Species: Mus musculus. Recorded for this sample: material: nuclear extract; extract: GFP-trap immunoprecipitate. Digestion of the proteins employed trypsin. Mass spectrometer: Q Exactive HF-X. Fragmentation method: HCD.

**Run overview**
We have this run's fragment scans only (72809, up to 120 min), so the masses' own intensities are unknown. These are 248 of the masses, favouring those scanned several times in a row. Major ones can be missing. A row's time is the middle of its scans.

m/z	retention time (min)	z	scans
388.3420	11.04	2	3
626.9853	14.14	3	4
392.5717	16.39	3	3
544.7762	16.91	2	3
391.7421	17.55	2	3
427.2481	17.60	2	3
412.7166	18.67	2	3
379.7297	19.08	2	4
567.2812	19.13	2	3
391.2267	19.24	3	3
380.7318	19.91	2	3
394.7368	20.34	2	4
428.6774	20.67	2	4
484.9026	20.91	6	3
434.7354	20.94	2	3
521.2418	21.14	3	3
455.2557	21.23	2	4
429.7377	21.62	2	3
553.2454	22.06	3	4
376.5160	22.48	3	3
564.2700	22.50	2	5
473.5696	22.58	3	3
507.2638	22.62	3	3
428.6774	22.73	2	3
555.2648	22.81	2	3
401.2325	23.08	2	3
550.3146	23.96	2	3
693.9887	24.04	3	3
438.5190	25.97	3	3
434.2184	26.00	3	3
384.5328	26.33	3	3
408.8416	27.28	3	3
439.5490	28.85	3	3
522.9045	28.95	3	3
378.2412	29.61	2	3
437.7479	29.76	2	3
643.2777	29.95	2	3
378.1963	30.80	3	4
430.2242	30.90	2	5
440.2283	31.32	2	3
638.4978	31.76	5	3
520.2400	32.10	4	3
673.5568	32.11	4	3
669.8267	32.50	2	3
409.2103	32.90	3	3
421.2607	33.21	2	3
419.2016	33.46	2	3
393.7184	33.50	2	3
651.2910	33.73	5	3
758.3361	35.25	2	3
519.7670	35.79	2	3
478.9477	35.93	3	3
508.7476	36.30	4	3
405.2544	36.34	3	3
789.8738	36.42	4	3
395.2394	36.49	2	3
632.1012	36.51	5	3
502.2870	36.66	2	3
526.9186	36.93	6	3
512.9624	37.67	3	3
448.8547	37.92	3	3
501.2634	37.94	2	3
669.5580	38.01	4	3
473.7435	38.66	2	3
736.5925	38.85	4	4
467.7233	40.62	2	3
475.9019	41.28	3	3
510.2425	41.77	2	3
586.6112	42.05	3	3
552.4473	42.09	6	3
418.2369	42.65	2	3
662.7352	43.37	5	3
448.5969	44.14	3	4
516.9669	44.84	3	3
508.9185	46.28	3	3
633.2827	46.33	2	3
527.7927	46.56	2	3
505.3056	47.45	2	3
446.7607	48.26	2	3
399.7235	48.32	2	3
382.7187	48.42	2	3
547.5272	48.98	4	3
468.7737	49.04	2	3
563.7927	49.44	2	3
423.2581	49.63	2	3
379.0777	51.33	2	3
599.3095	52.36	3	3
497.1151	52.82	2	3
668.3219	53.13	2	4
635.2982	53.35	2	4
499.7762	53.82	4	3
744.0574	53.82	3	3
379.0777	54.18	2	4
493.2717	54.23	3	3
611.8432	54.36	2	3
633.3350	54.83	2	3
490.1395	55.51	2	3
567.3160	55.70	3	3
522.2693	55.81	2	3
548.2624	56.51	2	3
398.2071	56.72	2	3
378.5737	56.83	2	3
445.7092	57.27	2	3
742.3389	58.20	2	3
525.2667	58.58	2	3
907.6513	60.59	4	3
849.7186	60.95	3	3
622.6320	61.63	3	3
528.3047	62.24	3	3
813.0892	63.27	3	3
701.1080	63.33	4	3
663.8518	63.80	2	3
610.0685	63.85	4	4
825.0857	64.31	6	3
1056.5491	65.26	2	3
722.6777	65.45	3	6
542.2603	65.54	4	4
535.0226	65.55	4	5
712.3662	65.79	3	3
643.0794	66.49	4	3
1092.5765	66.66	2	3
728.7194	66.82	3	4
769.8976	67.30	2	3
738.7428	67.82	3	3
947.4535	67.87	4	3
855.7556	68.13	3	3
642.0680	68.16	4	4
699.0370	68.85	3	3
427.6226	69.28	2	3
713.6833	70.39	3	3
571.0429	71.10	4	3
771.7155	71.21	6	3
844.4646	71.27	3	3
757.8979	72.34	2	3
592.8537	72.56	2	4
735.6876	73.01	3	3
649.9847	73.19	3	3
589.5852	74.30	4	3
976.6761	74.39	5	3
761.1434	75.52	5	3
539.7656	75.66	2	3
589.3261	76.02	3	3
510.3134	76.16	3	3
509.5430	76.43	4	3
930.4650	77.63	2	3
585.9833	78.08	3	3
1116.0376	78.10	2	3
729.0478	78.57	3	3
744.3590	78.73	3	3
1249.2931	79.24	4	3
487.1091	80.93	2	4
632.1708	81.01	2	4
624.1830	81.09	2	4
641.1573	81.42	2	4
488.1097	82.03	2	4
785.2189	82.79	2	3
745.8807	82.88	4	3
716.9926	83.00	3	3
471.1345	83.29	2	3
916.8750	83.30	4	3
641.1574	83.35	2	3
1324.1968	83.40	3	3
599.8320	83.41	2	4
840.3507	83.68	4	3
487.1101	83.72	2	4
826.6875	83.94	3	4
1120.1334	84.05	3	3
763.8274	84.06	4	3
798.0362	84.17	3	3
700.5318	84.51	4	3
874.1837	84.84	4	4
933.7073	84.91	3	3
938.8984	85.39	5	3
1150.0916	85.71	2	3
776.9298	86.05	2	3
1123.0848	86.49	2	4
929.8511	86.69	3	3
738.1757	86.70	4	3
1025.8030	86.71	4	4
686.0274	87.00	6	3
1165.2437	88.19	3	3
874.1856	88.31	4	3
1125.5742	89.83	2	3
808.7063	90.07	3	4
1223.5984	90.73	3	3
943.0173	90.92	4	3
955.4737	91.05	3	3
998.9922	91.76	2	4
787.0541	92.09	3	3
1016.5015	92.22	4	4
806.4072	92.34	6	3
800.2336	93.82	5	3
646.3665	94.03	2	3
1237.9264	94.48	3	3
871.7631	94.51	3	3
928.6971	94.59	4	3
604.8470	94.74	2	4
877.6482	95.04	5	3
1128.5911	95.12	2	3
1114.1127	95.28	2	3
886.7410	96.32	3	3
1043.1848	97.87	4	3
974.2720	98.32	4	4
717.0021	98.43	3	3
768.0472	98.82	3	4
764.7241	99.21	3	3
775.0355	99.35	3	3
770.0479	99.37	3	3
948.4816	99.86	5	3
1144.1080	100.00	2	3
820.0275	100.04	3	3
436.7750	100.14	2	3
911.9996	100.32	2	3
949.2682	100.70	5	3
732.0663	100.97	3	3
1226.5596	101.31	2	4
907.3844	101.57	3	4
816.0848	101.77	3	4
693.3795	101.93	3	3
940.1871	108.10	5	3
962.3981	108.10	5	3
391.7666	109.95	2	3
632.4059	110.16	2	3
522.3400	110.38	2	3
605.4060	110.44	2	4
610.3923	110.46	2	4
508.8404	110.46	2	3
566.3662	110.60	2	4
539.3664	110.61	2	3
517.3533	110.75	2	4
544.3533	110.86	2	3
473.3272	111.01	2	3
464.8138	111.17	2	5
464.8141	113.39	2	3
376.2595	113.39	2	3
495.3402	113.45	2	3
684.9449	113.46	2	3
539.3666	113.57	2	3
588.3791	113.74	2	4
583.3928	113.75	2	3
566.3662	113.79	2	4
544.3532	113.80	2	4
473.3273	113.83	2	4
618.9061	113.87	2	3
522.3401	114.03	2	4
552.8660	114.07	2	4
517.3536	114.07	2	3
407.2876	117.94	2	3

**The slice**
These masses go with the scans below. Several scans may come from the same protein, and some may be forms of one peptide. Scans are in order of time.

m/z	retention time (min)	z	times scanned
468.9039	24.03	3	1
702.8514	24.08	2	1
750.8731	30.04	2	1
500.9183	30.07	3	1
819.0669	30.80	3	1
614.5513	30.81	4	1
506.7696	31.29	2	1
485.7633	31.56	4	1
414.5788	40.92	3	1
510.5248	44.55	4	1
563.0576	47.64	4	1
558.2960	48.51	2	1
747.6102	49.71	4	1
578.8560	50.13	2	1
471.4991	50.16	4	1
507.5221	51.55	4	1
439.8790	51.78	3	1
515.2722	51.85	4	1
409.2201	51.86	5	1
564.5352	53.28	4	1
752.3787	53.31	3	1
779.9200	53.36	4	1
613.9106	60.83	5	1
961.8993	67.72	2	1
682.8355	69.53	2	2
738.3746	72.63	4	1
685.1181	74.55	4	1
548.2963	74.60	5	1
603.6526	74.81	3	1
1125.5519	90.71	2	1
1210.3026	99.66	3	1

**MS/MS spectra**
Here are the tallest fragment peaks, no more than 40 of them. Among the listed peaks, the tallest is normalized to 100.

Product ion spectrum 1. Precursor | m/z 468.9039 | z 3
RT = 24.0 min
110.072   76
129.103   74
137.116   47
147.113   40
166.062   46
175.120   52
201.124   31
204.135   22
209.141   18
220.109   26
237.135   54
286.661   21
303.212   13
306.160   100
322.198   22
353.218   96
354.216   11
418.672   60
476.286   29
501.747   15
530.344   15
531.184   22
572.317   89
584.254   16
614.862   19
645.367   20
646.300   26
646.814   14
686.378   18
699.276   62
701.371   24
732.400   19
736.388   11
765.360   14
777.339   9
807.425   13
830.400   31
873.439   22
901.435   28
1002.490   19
ID: ISTTTAEEPGRDK
Confidence in the match: high, 99%
Ion assignments: 129.103 is y1-18; 147.113 is y1; 201.124 is b2; 286.661 is y5(2+); 501.747 is y9(2+); 572.317 is y5; 646.300 is y12(2+); 701.371 is y6; 830.400 is y7; 901.435 is y8; 1002.490 is y9

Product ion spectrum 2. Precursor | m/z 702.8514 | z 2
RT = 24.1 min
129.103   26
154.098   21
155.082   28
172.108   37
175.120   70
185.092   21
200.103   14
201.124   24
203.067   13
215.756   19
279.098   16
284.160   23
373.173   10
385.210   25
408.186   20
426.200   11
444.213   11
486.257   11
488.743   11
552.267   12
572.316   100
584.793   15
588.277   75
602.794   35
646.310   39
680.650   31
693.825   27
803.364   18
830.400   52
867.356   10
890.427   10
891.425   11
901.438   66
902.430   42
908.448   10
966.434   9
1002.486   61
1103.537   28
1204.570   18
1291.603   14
Same neutral mass as scan 1, in a different charge state and at about the same time. Shared peaks include scan 1's b2, y5, y7, y8, y9 and y12(2+).
ID: ISTTTAEEPGRDK
Confidence in the match: high, 99%
Ion assignments: 129.103 is y1-18; 155.082 is int. PG; 201.124 is b2; 284.160 is b3-18; 385.210 is b4-18; 486.257 is b5-18; 552.267 is y10(2+); 572.316 is y5; 602.794 is y11(2+); 646.310 is y12(2+); 830.400 is y7; 901.438 is y8; 1002.486 is y9; 1103.537 is y10; 1291.603 is y12

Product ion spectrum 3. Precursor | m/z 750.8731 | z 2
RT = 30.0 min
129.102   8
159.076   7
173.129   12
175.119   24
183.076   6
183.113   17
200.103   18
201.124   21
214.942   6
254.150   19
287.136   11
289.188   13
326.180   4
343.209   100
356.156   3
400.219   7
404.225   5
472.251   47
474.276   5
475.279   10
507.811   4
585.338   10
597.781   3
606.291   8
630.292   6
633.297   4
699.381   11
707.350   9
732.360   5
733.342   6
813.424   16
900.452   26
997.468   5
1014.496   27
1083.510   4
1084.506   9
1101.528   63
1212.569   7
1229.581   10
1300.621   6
ID: LSAQSNSNNIEPAR
Confidence in the match: high, 99%
Ion assignments: 159.076 is int. SA; 173.129 is a2; 175.119 is y1; 183.113 is b2-18; 200.103 is int. AQ; 201.124 is b2; 254.150 is b3-18; 287.136 is int. SAQ; 326.180 is y3-17; 343.209 is y3; 400.219 is b4; 472.251 is y4; 585.338 is y5; 606.291 is y11-18(2+); 699.381 is y6; 813.424 is y7; 900.452 is y8; 997.468 is y9-17; 1014.496 is y9; 1083.510 is y10-18; 1084.506 is y10-17; 1101.528 is y10; 1212.569 is y11-17; 1229.581 is y11; 1300.621 is y12

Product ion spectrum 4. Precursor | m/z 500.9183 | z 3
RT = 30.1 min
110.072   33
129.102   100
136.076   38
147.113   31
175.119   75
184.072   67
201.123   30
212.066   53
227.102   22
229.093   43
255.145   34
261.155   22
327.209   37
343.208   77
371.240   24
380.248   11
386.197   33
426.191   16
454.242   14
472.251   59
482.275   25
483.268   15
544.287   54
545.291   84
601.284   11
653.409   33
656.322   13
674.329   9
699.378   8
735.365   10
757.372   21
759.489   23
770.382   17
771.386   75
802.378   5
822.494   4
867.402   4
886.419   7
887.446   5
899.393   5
Same neutral mass as scan 3, in a different charge state and at about the same time. Recurring here: that scan's b2, y1, y3, y4 and y6.
ID: LSAQSNSNNIEPAR
Confidence in the match: fairly high, 90%
Ion assignments: 175.119 is y1; 201.123 is b2; 343.208 is y3; 454.242 is y4-18; 472.251 is y4; 699.378 is y6; 899.393 is b9-17

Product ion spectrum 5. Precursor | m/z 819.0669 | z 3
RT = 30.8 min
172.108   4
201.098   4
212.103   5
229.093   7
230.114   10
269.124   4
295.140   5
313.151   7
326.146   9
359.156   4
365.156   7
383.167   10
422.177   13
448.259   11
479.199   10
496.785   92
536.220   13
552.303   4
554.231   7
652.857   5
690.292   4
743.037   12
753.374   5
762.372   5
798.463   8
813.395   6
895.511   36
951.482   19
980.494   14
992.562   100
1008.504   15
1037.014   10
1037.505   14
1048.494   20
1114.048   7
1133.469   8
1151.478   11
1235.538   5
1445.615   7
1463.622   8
ID: GGGGPGGGGPGGGGASGGPSQPPGGGGPGIRK
Confidence in the match: fairly high, 90%
Ion assignments: 201.098 is a4; 212.103 is int. GGP; 229.093 is b4; 269.124 is int. GGGP; 295.140 is int. PSQ-18; 313.151 is int. PSQ; 326.146 is b5; 365.156 is b6-18; 383.167 is b6; 422.177 is b7-18; 448.259 is y10(2+); 479.199 is b8-18; 496.785 is y11(2+); 536.220 is b9-18; 552.303 is y12-17(2+); 554.231 is b9; 652.857 is y14(2+); 690.292 is b11-18; 798.463 is y9; 813.395 is precursor-17(3+); 895.511 is y10; 951.482 is y23(2+); 992.562 is y11; 1008.504 is y25(2+); 1037.014 is y26(2+); 1114.048 is y28(2+); 1133.469 is b18-18; 1151.478 is b18; 1445.615 is b21-18; 1463.622 is b21

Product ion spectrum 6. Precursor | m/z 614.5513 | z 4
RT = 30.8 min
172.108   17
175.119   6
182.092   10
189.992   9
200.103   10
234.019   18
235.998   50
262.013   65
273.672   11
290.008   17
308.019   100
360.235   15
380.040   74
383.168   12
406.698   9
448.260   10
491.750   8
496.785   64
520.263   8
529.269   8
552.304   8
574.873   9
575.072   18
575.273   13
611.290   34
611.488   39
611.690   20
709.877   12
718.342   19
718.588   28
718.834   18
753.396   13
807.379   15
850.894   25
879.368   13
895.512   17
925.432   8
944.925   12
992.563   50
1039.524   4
Same neutral mass as scan 5, at another charge and at about the same time. Shared peaks include scan 5's b6, y10, y10(2+), y11 and y11(2+).
ID: GGGGPGGGGPGGGGASGGPSQPPGGGGPGIRK
Confidence in the match: low, 60%
Ion assignments: 383.168 is b6; 448.260 is y10(2+); 496.785 is y11(2+); 552.304 is y12-17(2+); 709.877 is y16(2+); 753.396 is y17(2+); 879.368 is b14; 895.512 is y10; 992.563 is y11

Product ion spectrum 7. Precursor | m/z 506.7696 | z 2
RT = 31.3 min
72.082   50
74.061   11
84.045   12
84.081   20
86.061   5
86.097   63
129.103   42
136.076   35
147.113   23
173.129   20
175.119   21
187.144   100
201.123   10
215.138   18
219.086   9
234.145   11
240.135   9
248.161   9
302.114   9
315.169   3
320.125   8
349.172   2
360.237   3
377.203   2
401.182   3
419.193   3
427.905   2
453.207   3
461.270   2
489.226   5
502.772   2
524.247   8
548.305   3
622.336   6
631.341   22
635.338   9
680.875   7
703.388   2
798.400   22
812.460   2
ID: TIYSSSNLK
Confidence in the match: high, 99%
Ion assignments: 74.061 is a1; 84.081 is immonium K-17; 86.097 is immonium L/I; 129.103 is y1-18; 136.076 is immonium Y; 147.113 is y1; 187.144 is a2; 215.138 is b2; 315.169 is int. SNL; 461.270 is y4; 548.305 is y5; 635.338 is y6; 798.400 is y7

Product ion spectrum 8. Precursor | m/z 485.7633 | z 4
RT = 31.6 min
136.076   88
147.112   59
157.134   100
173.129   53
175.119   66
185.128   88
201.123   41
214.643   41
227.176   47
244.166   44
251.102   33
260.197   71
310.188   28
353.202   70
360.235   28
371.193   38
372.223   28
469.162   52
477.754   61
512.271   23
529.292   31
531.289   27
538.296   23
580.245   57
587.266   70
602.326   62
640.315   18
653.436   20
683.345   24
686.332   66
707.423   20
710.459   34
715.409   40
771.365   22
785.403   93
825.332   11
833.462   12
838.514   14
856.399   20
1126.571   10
ID: AGHGQEPPSAAVQGPLAKPK
Confidence in the match: fairly high, 90%
Ion assignments: 147.112 is y1; 244.166 is y2; 580.245 is b6; 653.436 is y6; 710.459 is y7; 838.514 is y8

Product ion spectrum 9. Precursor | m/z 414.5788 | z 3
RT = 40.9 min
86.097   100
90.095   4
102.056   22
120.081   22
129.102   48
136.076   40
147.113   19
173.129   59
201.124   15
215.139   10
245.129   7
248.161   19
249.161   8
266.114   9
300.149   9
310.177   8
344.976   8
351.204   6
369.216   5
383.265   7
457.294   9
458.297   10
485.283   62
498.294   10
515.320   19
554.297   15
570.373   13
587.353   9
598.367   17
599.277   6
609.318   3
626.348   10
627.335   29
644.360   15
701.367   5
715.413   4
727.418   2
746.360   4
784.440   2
ID: RAISGLEGPLTK
Confidence in the match: high, 99%
Ion assignments: 86.097 is immonium L/I; 102.056 is immonium E; 129.102 is y1-18; 147.113 is y1; 173.129 is int. IS-28; 201.124 is int. IS; 215.139 is int. LT; 248.161 is y2; 249.161 is y5-18(2+); 369.216 is int. GPLT; 458.297 is y4; 485.283 is b5; 498.294 is y5-17; 515.320 is y5; 570.373 is a6; 598.367 is b6; 626.348 is y6-18; 627.335 is y6-17; 644.360 is y6

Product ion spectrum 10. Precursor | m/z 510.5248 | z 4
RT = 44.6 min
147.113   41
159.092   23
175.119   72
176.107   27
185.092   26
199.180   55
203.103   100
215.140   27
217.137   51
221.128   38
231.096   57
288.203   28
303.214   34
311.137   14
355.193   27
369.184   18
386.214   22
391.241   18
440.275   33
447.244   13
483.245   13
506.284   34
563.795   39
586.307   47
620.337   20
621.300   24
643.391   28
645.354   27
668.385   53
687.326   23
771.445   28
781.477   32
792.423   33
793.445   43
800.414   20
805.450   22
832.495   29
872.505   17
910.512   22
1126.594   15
ID: TEAQKELLDTELDLHKR
Confidence in the match: high, 99%
Ion assignments: 175.119 is y1; 203.103 is a2; 231.096 is b2; 303.214 is y2; 391.241 is y6(2+); 440.275 is y3; 447.244 is y7-17(2+); 506.284 is y8(2+); 563.795 is y9(2+); 620.337 is y10(2+); 621.300 is b11-17(2+); 668.385 is y5; 687.326 is b6; 781.477 is y6; 800.414 is b7; 805.450 is y13(2+); 910.512 is y7; 1126.594 is y9

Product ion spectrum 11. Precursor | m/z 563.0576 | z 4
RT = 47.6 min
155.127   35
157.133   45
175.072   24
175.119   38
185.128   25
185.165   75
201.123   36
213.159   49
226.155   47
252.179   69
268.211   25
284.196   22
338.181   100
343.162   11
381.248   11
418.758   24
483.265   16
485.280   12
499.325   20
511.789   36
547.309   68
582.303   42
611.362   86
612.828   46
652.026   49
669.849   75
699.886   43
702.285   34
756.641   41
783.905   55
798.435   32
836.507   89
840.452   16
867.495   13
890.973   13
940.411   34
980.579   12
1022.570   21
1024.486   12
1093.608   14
ID: VLAGQTLDINMAGEPKPNRPK
Confidence in the match: high, 99%
Ion assignments: 157.133 is int. LA-28; 185.128 is int. LA; 185.165 is a2; 213.159 is b2; 226.155 is y2-18; 284.196 is b3; 343.162 is int. DIN; 418.758 is y7(2+); 511.789 is y9(2+); 547.309 is y10(2+); 611.362 is y5; 612.828 is y11(2+); 669.849 is y12(2+); 783.905 is y14(2+); 798.435 is b8; 836.507 is y7; 840.452 is y15(2+); 890.973 is y16(2+); 1022.570 is y9; 1093.608 is y10

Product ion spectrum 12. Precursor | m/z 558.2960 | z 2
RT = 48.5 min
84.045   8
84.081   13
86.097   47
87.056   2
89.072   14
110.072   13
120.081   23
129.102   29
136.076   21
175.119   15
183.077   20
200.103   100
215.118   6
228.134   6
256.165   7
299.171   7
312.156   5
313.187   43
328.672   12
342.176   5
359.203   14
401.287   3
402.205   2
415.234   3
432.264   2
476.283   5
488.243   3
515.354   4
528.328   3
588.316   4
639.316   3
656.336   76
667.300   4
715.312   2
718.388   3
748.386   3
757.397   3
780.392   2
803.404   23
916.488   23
ID: AQLFPAEPSR
Confidence in the match: high, 99%
Ion assignments: 84.045 is immonium E-18; 86.097 is immonium L/I; 120.081 is immonium F; 175.119 is y1; 183.077 is b2-17; 200.103 is b2; 313.187 is b3; 328.672 is y6(2+); 342.176 is y3-17; 359.203 is y3; 402.205 is y7(2+); 488.243 is y4; 656.336 is y6; 803.404 is y7; 916.488 is y8

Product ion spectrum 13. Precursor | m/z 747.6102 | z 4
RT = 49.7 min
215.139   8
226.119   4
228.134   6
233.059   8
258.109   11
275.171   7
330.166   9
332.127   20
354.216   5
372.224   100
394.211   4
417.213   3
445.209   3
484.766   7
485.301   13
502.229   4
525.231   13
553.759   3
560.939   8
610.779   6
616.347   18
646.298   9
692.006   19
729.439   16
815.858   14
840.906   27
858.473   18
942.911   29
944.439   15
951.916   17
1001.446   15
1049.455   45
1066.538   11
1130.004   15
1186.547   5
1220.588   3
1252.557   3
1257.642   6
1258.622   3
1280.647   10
ID: GRGGPPGQFHDNAN[Ammonia-loss]GGQNGTVQEIMIPAGK
Confidence in the match: very low, 30%
Could also be: GRGGPPGQFHDNANGGQ[Ammonia-loss]NGTVQEIMIPAGK (very low, 10%)
Ion assignments (top candidate): 226.119 is int. PAG; 228.134 is int. VQ; 258.109 is int. QE; 275.171 is y3; 354.216 is y4-18; 372.224 is y4; 484.766 is y9-18(2+); 502.229 is int. QEIM; 553.759 is b11(2+); 610.779 is b12(2+); 616.347 is y6; 646.298 is b13(2+); 729.439 is y7; 815.858 is b17(2+); 858.473 is y8; 942.911 is b20-18(2+); 951.916 is b20(2+); 1001.446 is b21(2+); 1130.004 is b23(2+); 1186.547 is b24(2+)

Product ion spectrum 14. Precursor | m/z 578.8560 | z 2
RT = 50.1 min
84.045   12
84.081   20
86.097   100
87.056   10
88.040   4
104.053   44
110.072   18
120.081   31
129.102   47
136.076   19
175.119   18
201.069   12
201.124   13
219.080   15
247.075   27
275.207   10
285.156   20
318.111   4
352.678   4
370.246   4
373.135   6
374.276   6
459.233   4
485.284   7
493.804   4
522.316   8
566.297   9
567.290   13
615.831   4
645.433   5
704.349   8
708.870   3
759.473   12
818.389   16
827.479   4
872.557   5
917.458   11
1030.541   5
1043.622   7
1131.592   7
ID: IGNLNTAVVKK
Confidence in the match: high, 99%
Ion assignments: 84.081 is immonium K-17; 86.097 is immonium L/I; 87.056 is immonium N; 129.102 is y1-18; 275.207 is y2; 285.156 is b3; 374.276 is y3; 493.804 is y9(2+); 522.316 is y10(2+); 645.433 is y6; 759.473 is y7; 872.557 is y8; 1043.622 is y10

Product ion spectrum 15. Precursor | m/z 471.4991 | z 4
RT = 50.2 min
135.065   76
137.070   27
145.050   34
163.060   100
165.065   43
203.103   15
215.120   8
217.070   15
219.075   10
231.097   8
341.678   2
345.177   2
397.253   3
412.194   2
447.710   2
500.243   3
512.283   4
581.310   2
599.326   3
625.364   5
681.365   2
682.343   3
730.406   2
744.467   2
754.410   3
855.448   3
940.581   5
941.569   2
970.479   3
Against scan 10, this peptide measures about 156.10 Da lighter. Shared peaks include that scan's b2. Moved by the same mass: that scan's y5 to 512.283 (y4 here), y6 to 625.364 (y5 here), y7 to 754.410 (y6 here), y9 to 970.479 (y8 here).
ID: TEAQKELLDTELDLHK
Confidence in the match: fairly high, 90%
Ion assignments: 203.103 is a2; 231.097 is b2; 397.253 is y3; 512.283 is y4; 625.364 is y5; 754.410 is y6; 855.448 is y7; 970.479 is y8

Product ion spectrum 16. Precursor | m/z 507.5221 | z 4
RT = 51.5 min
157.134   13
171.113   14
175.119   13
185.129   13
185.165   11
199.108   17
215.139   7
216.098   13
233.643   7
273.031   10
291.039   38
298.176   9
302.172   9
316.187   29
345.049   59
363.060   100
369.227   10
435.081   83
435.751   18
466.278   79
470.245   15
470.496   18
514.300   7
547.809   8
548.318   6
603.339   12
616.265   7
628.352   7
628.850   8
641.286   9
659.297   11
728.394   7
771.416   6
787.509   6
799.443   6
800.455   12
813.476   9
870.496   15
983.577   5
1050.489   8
ID: LASQGDSIGSQLGPIHPPPR
Confidence in the match: high, 99%
Ion assignments: 157.134 is a2; 175.119 is y1; 185.129 is b2; 233.643 is y4(2+); 302.172 is y5(2+); 369.227 is y3; 435.751 is y8(2+); 466.278 is y4; 547.809 is y10-17(2+); 603.339 is y5; 628.352 is y12(2+); 628.850 is y12(2+) iso1; 641.286 is b7-18; 659.297 is b7; 813.476 is y7; 870.496 is y8; 983.577 is y9

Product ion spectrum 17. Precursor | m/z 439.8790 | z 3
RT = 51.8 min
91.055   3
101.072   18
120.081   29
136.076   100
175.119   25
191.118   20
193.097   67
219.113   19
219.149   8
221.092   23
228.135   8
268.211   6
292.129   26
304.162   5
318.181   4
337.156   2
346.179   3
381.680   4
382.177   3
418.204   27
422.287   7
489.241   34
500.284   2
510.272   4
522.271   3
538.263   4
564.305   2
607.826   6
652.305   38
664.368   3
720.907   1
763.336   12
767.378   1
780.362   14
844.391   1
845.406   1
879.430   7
ID: GYAFVQYANER
Confidence in the match: high, 99%
Ion assignments: 101.072 is immonium Q; 120.081 is immonium F; 136.076 is immonium Y; 175.119 is y1; 191.118 is int. AF-28; 193.097 is a2; 219.113 is int. AF; 221.092 is b2; 228.135 is int. VQ; 292.129 is b3; 304.162 is y2; 318.181 is int. AFV; 381.680 is y6-18(2+); 382.177 is int. YAF; 418.204 is y3; 489.241 is y4; 510.272 is a5; 538.263 is b5; 652.305 is y5; 763.336 is y6-17; 780.362 is y6; 879.430 is y7

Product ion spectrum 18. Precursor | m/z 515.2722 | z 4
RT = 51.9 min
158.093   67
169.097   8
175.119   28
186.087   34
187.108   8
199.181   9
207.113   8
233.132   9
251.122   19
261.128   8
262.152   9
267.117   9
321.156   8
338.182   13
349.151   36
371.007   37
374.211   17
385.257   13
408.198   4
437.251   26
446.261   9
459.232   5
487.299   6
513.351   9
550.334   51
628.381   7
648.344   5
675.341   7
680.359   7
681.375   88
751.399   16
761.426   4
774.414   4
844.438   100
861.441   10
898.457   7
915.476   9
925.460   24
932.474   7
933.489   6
ID: M[Oxidation]ILIQDGSQNTNVDKPLR
Confidence in the match: fairly high, 90%
Ion assignments: 158.093 is y1-17; 175.119 is y1; 233.132 is a2; 261.128 is b2; 374.211 is b3; 385.257 is y3; 487.299 is b4; 513.351 is y4; 628.381 is y5
Probable second peptide in the scan: NAYMLVYR, charge 2, m/z 515.26; its peaks: 186.087 is b2; 338.182 is y2; 349.151 is b3; 437.251 is y3; 550.334 is y4; 681.375 is y5; 844.438 is y6; 915.476 is y7

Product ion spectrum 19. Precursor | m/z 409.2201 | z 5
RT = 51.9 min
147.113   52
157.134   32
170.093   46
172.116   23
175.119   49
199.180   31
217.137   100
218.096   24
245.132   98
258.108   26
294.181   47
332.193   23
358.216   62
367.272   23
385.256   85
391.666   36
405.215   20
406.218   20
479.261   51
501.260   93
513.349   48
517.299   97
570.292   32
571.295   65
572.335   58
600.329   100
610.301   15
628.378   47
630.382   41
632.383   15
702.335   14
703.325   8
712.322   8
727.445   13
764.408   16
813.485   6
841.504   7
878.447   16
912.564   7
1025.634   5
Relative to scan 18, this peptide measures about 16.00 Da lighter. The peaks in common include scan 18's y1, y3, y4 and y5. Shifted by that mass: that scan's b2 to 245.132, b3 to 358.216.
ID: MILIQDGSQNTNVDKPLR
Confidence in the match: fairly high, 90%
Ion assignments: 175.119 is y1; 217.137 is a2; 245.132 is b2; 358.216 is b3; 385.256 is y3; 513.349 is y4; 628.378 is y5; 727.445 is y6
Probable second peptide in the scan: AITHLNNNFMFGQK, charge 4, m/z 409.46; its peaks: 147.113 is y1; 332.193 is y3; 479.261 is y4; 610.301 is y5; 764.408 is b7; 878.447 is b8

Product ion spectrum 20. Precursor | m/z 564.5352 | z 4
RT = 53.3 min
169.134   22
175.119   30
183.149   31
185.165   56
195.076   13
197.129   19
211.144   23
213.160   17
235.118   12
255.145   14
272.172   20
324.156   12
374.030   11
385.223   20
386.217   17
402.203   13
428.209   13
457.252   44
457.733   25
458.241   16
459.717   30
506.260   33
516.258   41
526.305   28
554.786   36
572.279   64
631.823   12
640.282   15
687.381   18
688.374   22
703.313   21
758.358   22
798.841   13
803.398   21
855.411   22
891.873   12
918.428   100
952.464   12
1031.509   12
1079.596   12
ID: AQTQRPNLIGLTSGDMDANPR
Confidence in the match: fairly high, 90%
Ion assignments: 175.119 is y1; 255.145 is y2-17; 272.172 is y2; 386.217 is y3; 457.252 is y4; 572.279 is y5; 703.313 is y6; 1079.596 is b10

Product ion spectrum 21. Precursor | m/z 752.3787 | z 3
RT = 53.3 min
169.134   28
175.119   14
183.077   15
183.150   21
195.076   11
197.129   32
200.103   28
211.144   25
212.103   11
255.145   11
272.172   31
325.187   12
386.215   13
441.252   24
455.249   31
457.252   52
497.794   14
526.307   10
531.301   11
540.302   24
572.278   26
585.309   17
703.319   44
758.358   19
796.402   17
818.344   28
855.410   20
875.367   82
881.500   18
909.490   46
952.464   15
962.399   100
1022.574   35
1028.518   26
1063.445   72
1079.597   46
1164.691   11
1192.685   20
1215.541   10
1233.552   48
Same neutral mass as scan 20, at another charge and at about the same time. Recurring here: that scan's b10, y1, y2, y3, y4, y5 and y6.
ID: AQTQRPNLIGLTSGDMDANPR
Confidence in the match: high, 99%
Ion assignments: 175.119 is y1; 183.077 is b2-17; 200.103 is b2; 212.103 is int. PN; 255.145 is y2-17; 272.172 is y2; 325.187 is int. PNL; 386.215 is y3; 455.249 is b8(2+); 457.252 is y4; 531.301 is b10-18(2+); 540.302 is b10(2+); 572.278 is y5; 585.309 is b5; 703.319 is y6; 796.402 is b7; 818.344 is y7; 875.367 is y8; 881.500 is a8; 909.490 is b8; 962.399 is y9; 1022.574 is b9; 1028.518 is y19(2+); 1063.445 is y10; 1079.597 is b10; 1164.691 is a11; 1192.685 is b11; 1215.541 is y12-18; 1233.552 is y12

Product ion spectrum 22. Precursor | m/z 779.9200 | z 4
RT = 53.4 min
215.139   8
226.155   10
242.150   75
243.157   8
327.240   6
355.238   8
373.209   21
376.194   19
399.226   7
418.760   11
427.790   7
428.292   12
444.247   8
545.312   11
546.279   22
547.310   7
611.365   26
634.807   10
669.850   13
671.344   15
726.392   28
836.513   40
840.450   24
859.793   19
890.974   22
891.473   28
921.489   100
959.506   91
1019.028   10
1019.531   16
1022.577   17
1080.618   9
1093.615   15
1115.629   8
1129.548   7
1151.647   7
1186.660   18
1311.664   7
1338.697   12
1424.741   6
Compared with scan 11, this peptide measures about 867.45 Da heavier. Recurring here: scan 11's y7, y7(2+), y9, y10, y10(2+), y12(2+), y15(2+) and y16(2+). Shifted by that mass: that scan's b2 to 1080.618 (b11 here), b3 to 1151.647 (b12 here).
ID: AAVLGENGRVLAGQTLDINMAGEPKPNRPK
Confidence in the match: fairly high, 90%
Ion assignments: 215.139 is int. TL; 226.155 is y2-18; 242.150 is b3; 327.240 is a4; 355.238 is b4; 399.226 is int. VLGE; 418.760 is y7(2+); 547.310 is y10(2+); 611.365 is y5; 669.850 is y12(2+); 726.392 is y13(2+); 836.513 is y7; 840.450 is y15(2+); 890.974 is y16(2+); 891.473 is y16(2+) iso1; 921.489 is y26(3+); 1019.028 is y19(2+); 1019.531 is y19(2+) iso1; 1022.577 is y9; 1080.618 is b11; 1093.615 is y10; 1151.647 is b12; 1338.697 is y12

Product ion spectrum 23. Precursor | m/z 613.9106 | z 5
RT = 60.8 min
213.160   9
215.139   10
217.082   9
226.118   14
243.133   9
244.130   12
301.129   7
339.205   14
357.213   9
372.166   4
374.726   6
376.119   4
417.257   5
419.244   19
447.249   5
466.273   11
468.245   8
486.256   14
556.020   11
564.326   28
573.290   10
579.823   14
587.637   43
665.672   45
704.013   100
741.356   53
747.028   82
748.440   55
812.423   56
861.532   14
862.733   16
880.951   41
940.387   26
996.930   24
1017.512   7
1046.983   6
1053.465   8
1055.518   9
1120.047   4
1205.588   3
ID: VIAQYHAVMNDHHTSEEELLAIFNRK
Confidence in the match: low, 60%
Ion assignments: 213.160 is b2; 339.205 is y5(2+); 374.726 is y6(2+); 417.257 is y3; 564.326 is y4; 748.440 is y6; 861.532 is y7

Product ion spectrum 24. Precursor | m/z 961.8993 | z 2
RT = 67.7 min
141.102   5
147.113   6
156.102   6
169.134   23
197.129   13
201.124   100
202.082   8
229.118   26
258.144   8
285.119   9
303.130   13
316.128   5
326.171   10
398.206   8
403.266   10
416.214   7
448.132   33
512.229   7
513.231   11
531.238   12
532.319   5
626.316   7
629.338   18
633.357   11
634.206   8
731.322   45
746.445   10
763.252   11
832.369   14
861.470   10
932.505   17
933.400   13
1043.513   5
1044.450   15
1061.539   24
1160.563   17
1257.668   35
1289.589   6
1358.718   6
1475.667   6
ID: no peptide assigned
Part of the spectrum fits: DISNTLIMLADKHAKETEEESETPVEADLTEKQK, charge 4, m/z 961.48; its peaks: 147.113 is y1; 229.118 is b2; 403.266 is y3; 531.238 is b5; 633.357 is y5; 746.445 is y6; 861.470 is y7; 932.505 is y8; 1257.668 is y11; 1358.718 is y12

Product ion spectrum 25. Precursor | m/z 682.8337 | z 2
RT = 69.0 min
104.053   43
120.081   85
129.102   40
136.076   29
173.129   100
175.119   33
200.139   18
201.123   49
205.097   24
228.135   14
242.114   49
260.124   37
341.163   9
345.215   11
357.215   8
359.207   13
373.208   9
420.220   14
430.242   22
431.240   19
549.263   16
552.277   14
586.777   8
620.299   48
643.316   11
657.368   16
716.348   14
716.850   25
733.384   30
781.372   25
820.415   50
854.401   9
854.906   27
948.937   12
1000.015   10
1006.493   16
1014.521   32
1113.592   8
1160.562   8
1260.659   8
ID: GFGPWSLAEASSR
Confidence in the match: high, 99%
Ion assignments: 120.081 is immonium F; 175.119 is y1; 205.097 is b2; 341.163 is b4-18; 420.220 is y4; 549.263 is y5; 552.277 is y10(2+); 620.299 is y6; 733.384 is y7; 820.415 is y8; 1006.493 is y9; 1160.562 is y11
Probable second peptide in the scan: TSAIPASVNLADSRTPAAAAAMNLASPR, charge 4, m/z 681.86; its peaks: 260.124 is b3; 373.208 is b4; 430.242 is y4; 657.368 is y6

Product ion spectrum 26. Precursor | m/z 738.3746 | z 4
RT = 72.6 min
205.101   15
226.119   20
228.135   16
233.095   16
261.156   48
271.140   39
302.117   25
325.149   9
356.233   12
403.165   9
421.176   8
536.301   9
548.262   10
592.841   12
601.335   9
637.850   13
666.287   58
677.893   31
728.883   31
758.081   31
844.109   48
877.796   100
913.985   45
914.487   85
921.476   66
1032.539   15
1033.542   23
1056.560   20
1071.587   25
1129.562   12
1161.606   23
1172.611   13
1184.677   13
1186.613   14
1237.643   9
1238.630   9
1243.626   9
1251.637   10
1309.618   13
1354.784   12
ID: TSMTEEYRVPDGMVGLIIGRGGEQINK
Confidence in the match: fairly high, 90%
Ion assignments: 205.101 is int. MT-28; 228.135 is int. IN; 233.095 is int. MT; 261.156 is y2; 302.117 is b3-18; 356.233 is y3-18; 403.165 is b4-18; 421.176 is b4; 536.301 is y10(2+); 592.841 is y11(2+); 677.893 is y13(2+); 758.081 is y21(3+); 844.109 is y23(3+); 877.796 is y24(3+); 921.476 is y25(3+); 1071.587 is y10; 1184.677 is y11; 1354.784 is y13

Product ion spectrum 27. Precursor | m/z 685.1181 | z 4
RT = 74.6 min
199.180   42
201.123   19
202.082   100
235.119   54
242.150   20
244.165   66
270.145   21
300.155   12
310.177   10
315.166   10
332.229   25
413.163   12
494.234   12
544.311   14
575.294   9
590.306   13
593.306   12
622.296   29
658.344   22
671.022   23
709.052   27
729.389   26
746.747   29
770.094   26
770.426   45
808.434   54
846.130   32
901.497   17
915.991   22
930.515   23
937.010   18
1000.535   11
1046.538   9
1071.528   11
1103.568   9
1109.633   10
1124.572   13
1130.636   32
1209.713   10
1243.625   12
ID: SNIDALLGRLEQIAEEQKANPDGKK
Confidence in the match: fairly high, 90%
Ion assignments: 202.082 is b2; 300.155 is int. IDA; 315.166 is b3; 332.229 is y3; 413.163 is b4-17; 544.311 is y5; 671.022 is y18(3+); 729.389 is y7; 770.094 is y21(3+); 770.426 is y21(3+) iso1; 808.434 is y22(3+); 846.130 is y23(3+); 1243.625 is y11

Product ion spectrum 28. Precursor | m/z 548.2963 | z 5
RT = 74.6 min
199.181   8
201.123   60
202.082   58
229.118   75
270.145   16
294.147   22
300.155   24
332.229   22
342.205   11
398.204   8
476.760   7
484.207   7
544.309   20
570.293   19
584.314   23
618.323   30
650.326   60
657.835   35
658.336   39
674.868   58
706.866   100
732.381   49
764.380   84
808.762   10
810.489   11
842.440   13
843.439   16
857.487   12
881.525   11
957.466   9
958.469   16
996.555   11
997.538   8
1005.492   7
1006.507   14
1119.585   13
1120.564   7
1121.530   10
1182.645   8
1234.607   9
Same neutral mass as scan 27, in a different charge state and at about the same time. Recurring here: that scan's b2, y3 and y5.
ID: SNIDALLGRLEQIAEEQKANPDGKK
Confidence in the match: fairly high, 90%
Ion assignments: 202.082 is b2; 332.229 is y3; 484.207 is b5-17; 544.309 is y5; 657.835 is y12(2+); 658.336 is y12(2+) iso1; 857.487 is y8; 1182.645 is b11

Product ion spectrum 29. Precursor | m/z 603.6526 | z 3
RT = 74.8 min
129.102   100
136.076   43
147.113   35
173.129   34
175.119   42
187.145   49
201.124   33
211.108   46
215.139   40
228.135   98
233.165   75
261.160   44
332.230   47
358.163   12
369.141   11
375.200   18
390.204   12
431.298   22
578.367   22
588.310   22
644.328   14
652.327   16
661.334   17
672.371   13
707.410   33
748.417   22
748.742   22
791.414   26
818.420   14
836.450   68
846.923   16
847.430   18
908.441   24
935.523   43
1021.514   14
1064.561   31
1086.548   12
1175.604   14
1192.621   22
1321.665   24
ID: VQFLEQEVEEFVGKK
Confidence in the match: high, 99%
Ion assignments: 129.102 is y1-18; 147.113 is y1; 211.108 is b2-17; 228.135 is b2; 233.165 is int. FL-28; 261.160 is int. FL; 332.230 is y3; 358.163 is int. EVE; 375.200 is b3; 390.204 is int. FLE; 431.298 is y4; 578.367 is y5; 652.327 is y11-18(2+); 661.334 is y11(2+); 707.410 is y6; 791.414 is y13(2+); 836.450 is y7; 846.923 is y14-17(2+); 847.430 is y14-17(2+) iso1; 935.523 is y8; 1064.561 is y9; 1175.604 is y10-17; 1192.621 is y10; 1321.665 is y11

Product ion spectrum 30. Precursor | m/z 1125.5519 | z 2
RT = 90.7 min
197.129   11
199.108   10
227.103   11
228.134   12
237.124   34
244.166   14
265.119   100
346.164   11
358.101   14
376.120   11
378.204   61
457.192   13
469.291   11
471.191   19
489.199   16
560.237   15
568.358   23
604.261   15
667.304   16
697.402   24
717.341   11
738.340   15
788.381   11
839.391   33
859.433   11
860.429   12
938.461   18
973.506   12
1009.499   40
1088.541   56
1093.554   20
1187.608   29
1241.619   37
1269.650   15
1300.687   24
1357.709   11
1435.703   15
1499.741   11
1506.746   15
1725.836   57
ID: TYLFPETEFIAVTAYQNDK
Confidence in the match: high, 99%
Ion assignments: 199.108 is int. PE-28; 227.103 is int. PE; 237.124 is a2; 265.119 is b2; 378.204 is b3; 457.192 is int. PETE; 604.261 is int. PETEF; 667.304 is y5; 738.340 is y6; 839.391 is y7; 938.461 is y8; 1009.499 is y9; 1241.619 is b10; 1269.650 is y11; 1499.741 is y13; 1725.836 is y15

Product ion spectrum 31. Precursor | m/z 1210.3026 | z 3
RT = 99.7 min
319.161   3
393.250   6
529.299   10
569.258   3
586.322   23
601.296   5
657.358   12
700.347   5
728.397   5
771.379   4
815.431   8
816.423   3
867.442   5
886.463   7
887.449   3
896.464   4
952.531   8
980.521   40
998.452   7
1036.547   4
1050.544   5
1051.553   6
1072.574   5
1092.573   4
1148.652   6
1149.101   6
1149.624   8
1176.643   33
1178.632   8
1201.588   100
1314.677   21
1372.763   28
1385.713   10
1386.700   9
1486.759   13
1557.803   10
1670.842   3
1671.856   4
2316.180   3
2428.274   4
ID: LRYSPYSIPVPVPDSSSLLATALPSMASAAGPLDGK
Confidence in the match: fairly high, 90%
Ion assignments: 319.161 is y3; 393.250 is int. PVPV; 529.299 is y5; 586.322 is y6; 601.296 is y13(2+); 657.358 is y7; 728.397 is y8; 815.431 is y9; 867.442 is b7; 886.463 is y10; 952.531 is a8; 980.521 is b8; 1036.547 is b19(2+); 1148.652 is a10; 1149.101 is b22-18(2+); 1176.643 is b10; 1201.588 is y13; 1314.677 is y14; 1372.763 is b12; 1385.713 is y15; 1486.759 is y16; 1557.803 is y17; 1671.856 is b15

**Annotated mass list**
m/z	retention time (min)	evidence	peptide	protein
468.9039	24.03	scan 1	ISTTTAEEPGRDK	Tbx3
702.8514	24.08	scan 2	ISTTTAEEPGRDK	Tbx3
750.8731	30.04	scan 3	LSAQSNSNNIEPAR	Trip12
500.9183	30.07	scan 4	LSAQSNSNNIEPAR	Trip12
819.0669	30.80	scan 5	GGGGPGGGGPGGGGASGGPSQPPGGGGPGIRK	Khsrp
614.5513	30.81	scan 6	GGGGPGGGGPGGGGASGGPSQPPGGGGPGIRK (uncertain)	Khsrp, if the peptide is right
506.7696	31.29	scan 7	TIYSSSNLK	Rbm27
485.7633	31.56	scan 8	AGHGQEPPSAAVQGPLAKPK	Znf516
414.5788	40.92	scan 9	RAISGLEGPLTK	Rbm27
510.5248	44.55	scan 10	TEAQKELLDTELDLHKR	Rbm27
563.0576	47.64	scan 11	VLAGQTLDINMAGEPKPNRPK	Raly
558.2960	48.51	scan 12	AQLFPAEPSR	Tbx3
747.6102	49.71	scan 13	GRGGPPGQFHDNAN[Ammonia-loss]GGQNGTVQEIMIPAGK (only a guess)	Khsrp, if the peptide is right
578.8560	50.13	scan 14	IGNLNTAVVKK	Raly
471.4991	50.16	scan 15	TEAQKELLDTELDLHK	Rbm27
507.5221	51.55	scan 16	LASQGDSIGSQLGPIHPPPR	Khsrp
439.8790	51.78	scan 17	GYAFVQYANER	Raly
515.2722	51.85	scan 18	M[Oxidation]ILIQDGSQNTNVDKPLR	Khsrp
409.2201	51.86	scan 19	MILIQDGSQNTNVDKPLR	Khsrp
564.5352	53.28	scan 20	AQTQRPNLIGLTSGDMDANPR	Rbm27
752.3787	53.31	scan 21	AQTQRPNLIGLTSGDMDANPR	Rbm27
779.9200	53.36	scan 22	AAVLGENGRVLAGQTLDINMAGEPKPNRPK	Raly
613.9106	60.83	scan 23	VIAQYHAVMNDHHTSEEELLAIFNRK (uncertain)	Lyar, if the peptide is right
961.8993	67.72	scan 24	unknown	-
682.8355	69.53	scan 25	GFGPWSLAEASSR	Zfp809
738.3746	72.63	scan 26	TSMTEEYRVPDGMVGLIIGRGGEQINK	Khsrp
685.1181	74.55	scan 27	SNIDALLGRLEQIAEEQKANPDGKK	Raly
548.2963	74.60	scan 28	SNIDALLGRLEQIAEEQKANPDGKK	Raly
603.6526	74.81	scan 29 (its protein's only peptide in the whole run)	VQFLEQEVEEFVGKK	Bag4 (rests on one peptide)
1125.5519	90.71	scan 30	TYLFPETEFIAVTAYQNDK	Tbx3
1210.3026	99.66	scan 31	LRYSPYSIPVPVPDSSSLLATALPSMASAAGPLDGK	Tbx3

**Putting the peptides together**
- Scans 1, 2, 12, 30 and 31: 4 peptides of T-box transcription factor TBX3 (Tbx3, P70324). These scans cover residues 270-288, 393-405, 412-421 and 636-671 of its 741 residues.
- Scans 5, 16, 18, 19 and 26: 4 peptides of Far upstream element-binding protein 2 (Khsrp, Q3U0V1). These scans cover residues 41-72, 124-170 and 268-285 of its 748 residues. Scans 6 and 13 may belong here too.
- Scans 7, 9, 10, 15, 20 and 21: 5 peptides of RNA-binding protein 27 (Rbm27, Q5SFM8). These scans cover residues 511-531, 563-574, 788-796 and 897-913 of its 1060 residues.
- Scans 11, 14, 17, 22, 27 and 28: 5 peptides of RNA-binding protein Raly (Raly, Q64012). These scans cover residues 25-35, 56-66, 70-99 and 199-223 of its 312 residues.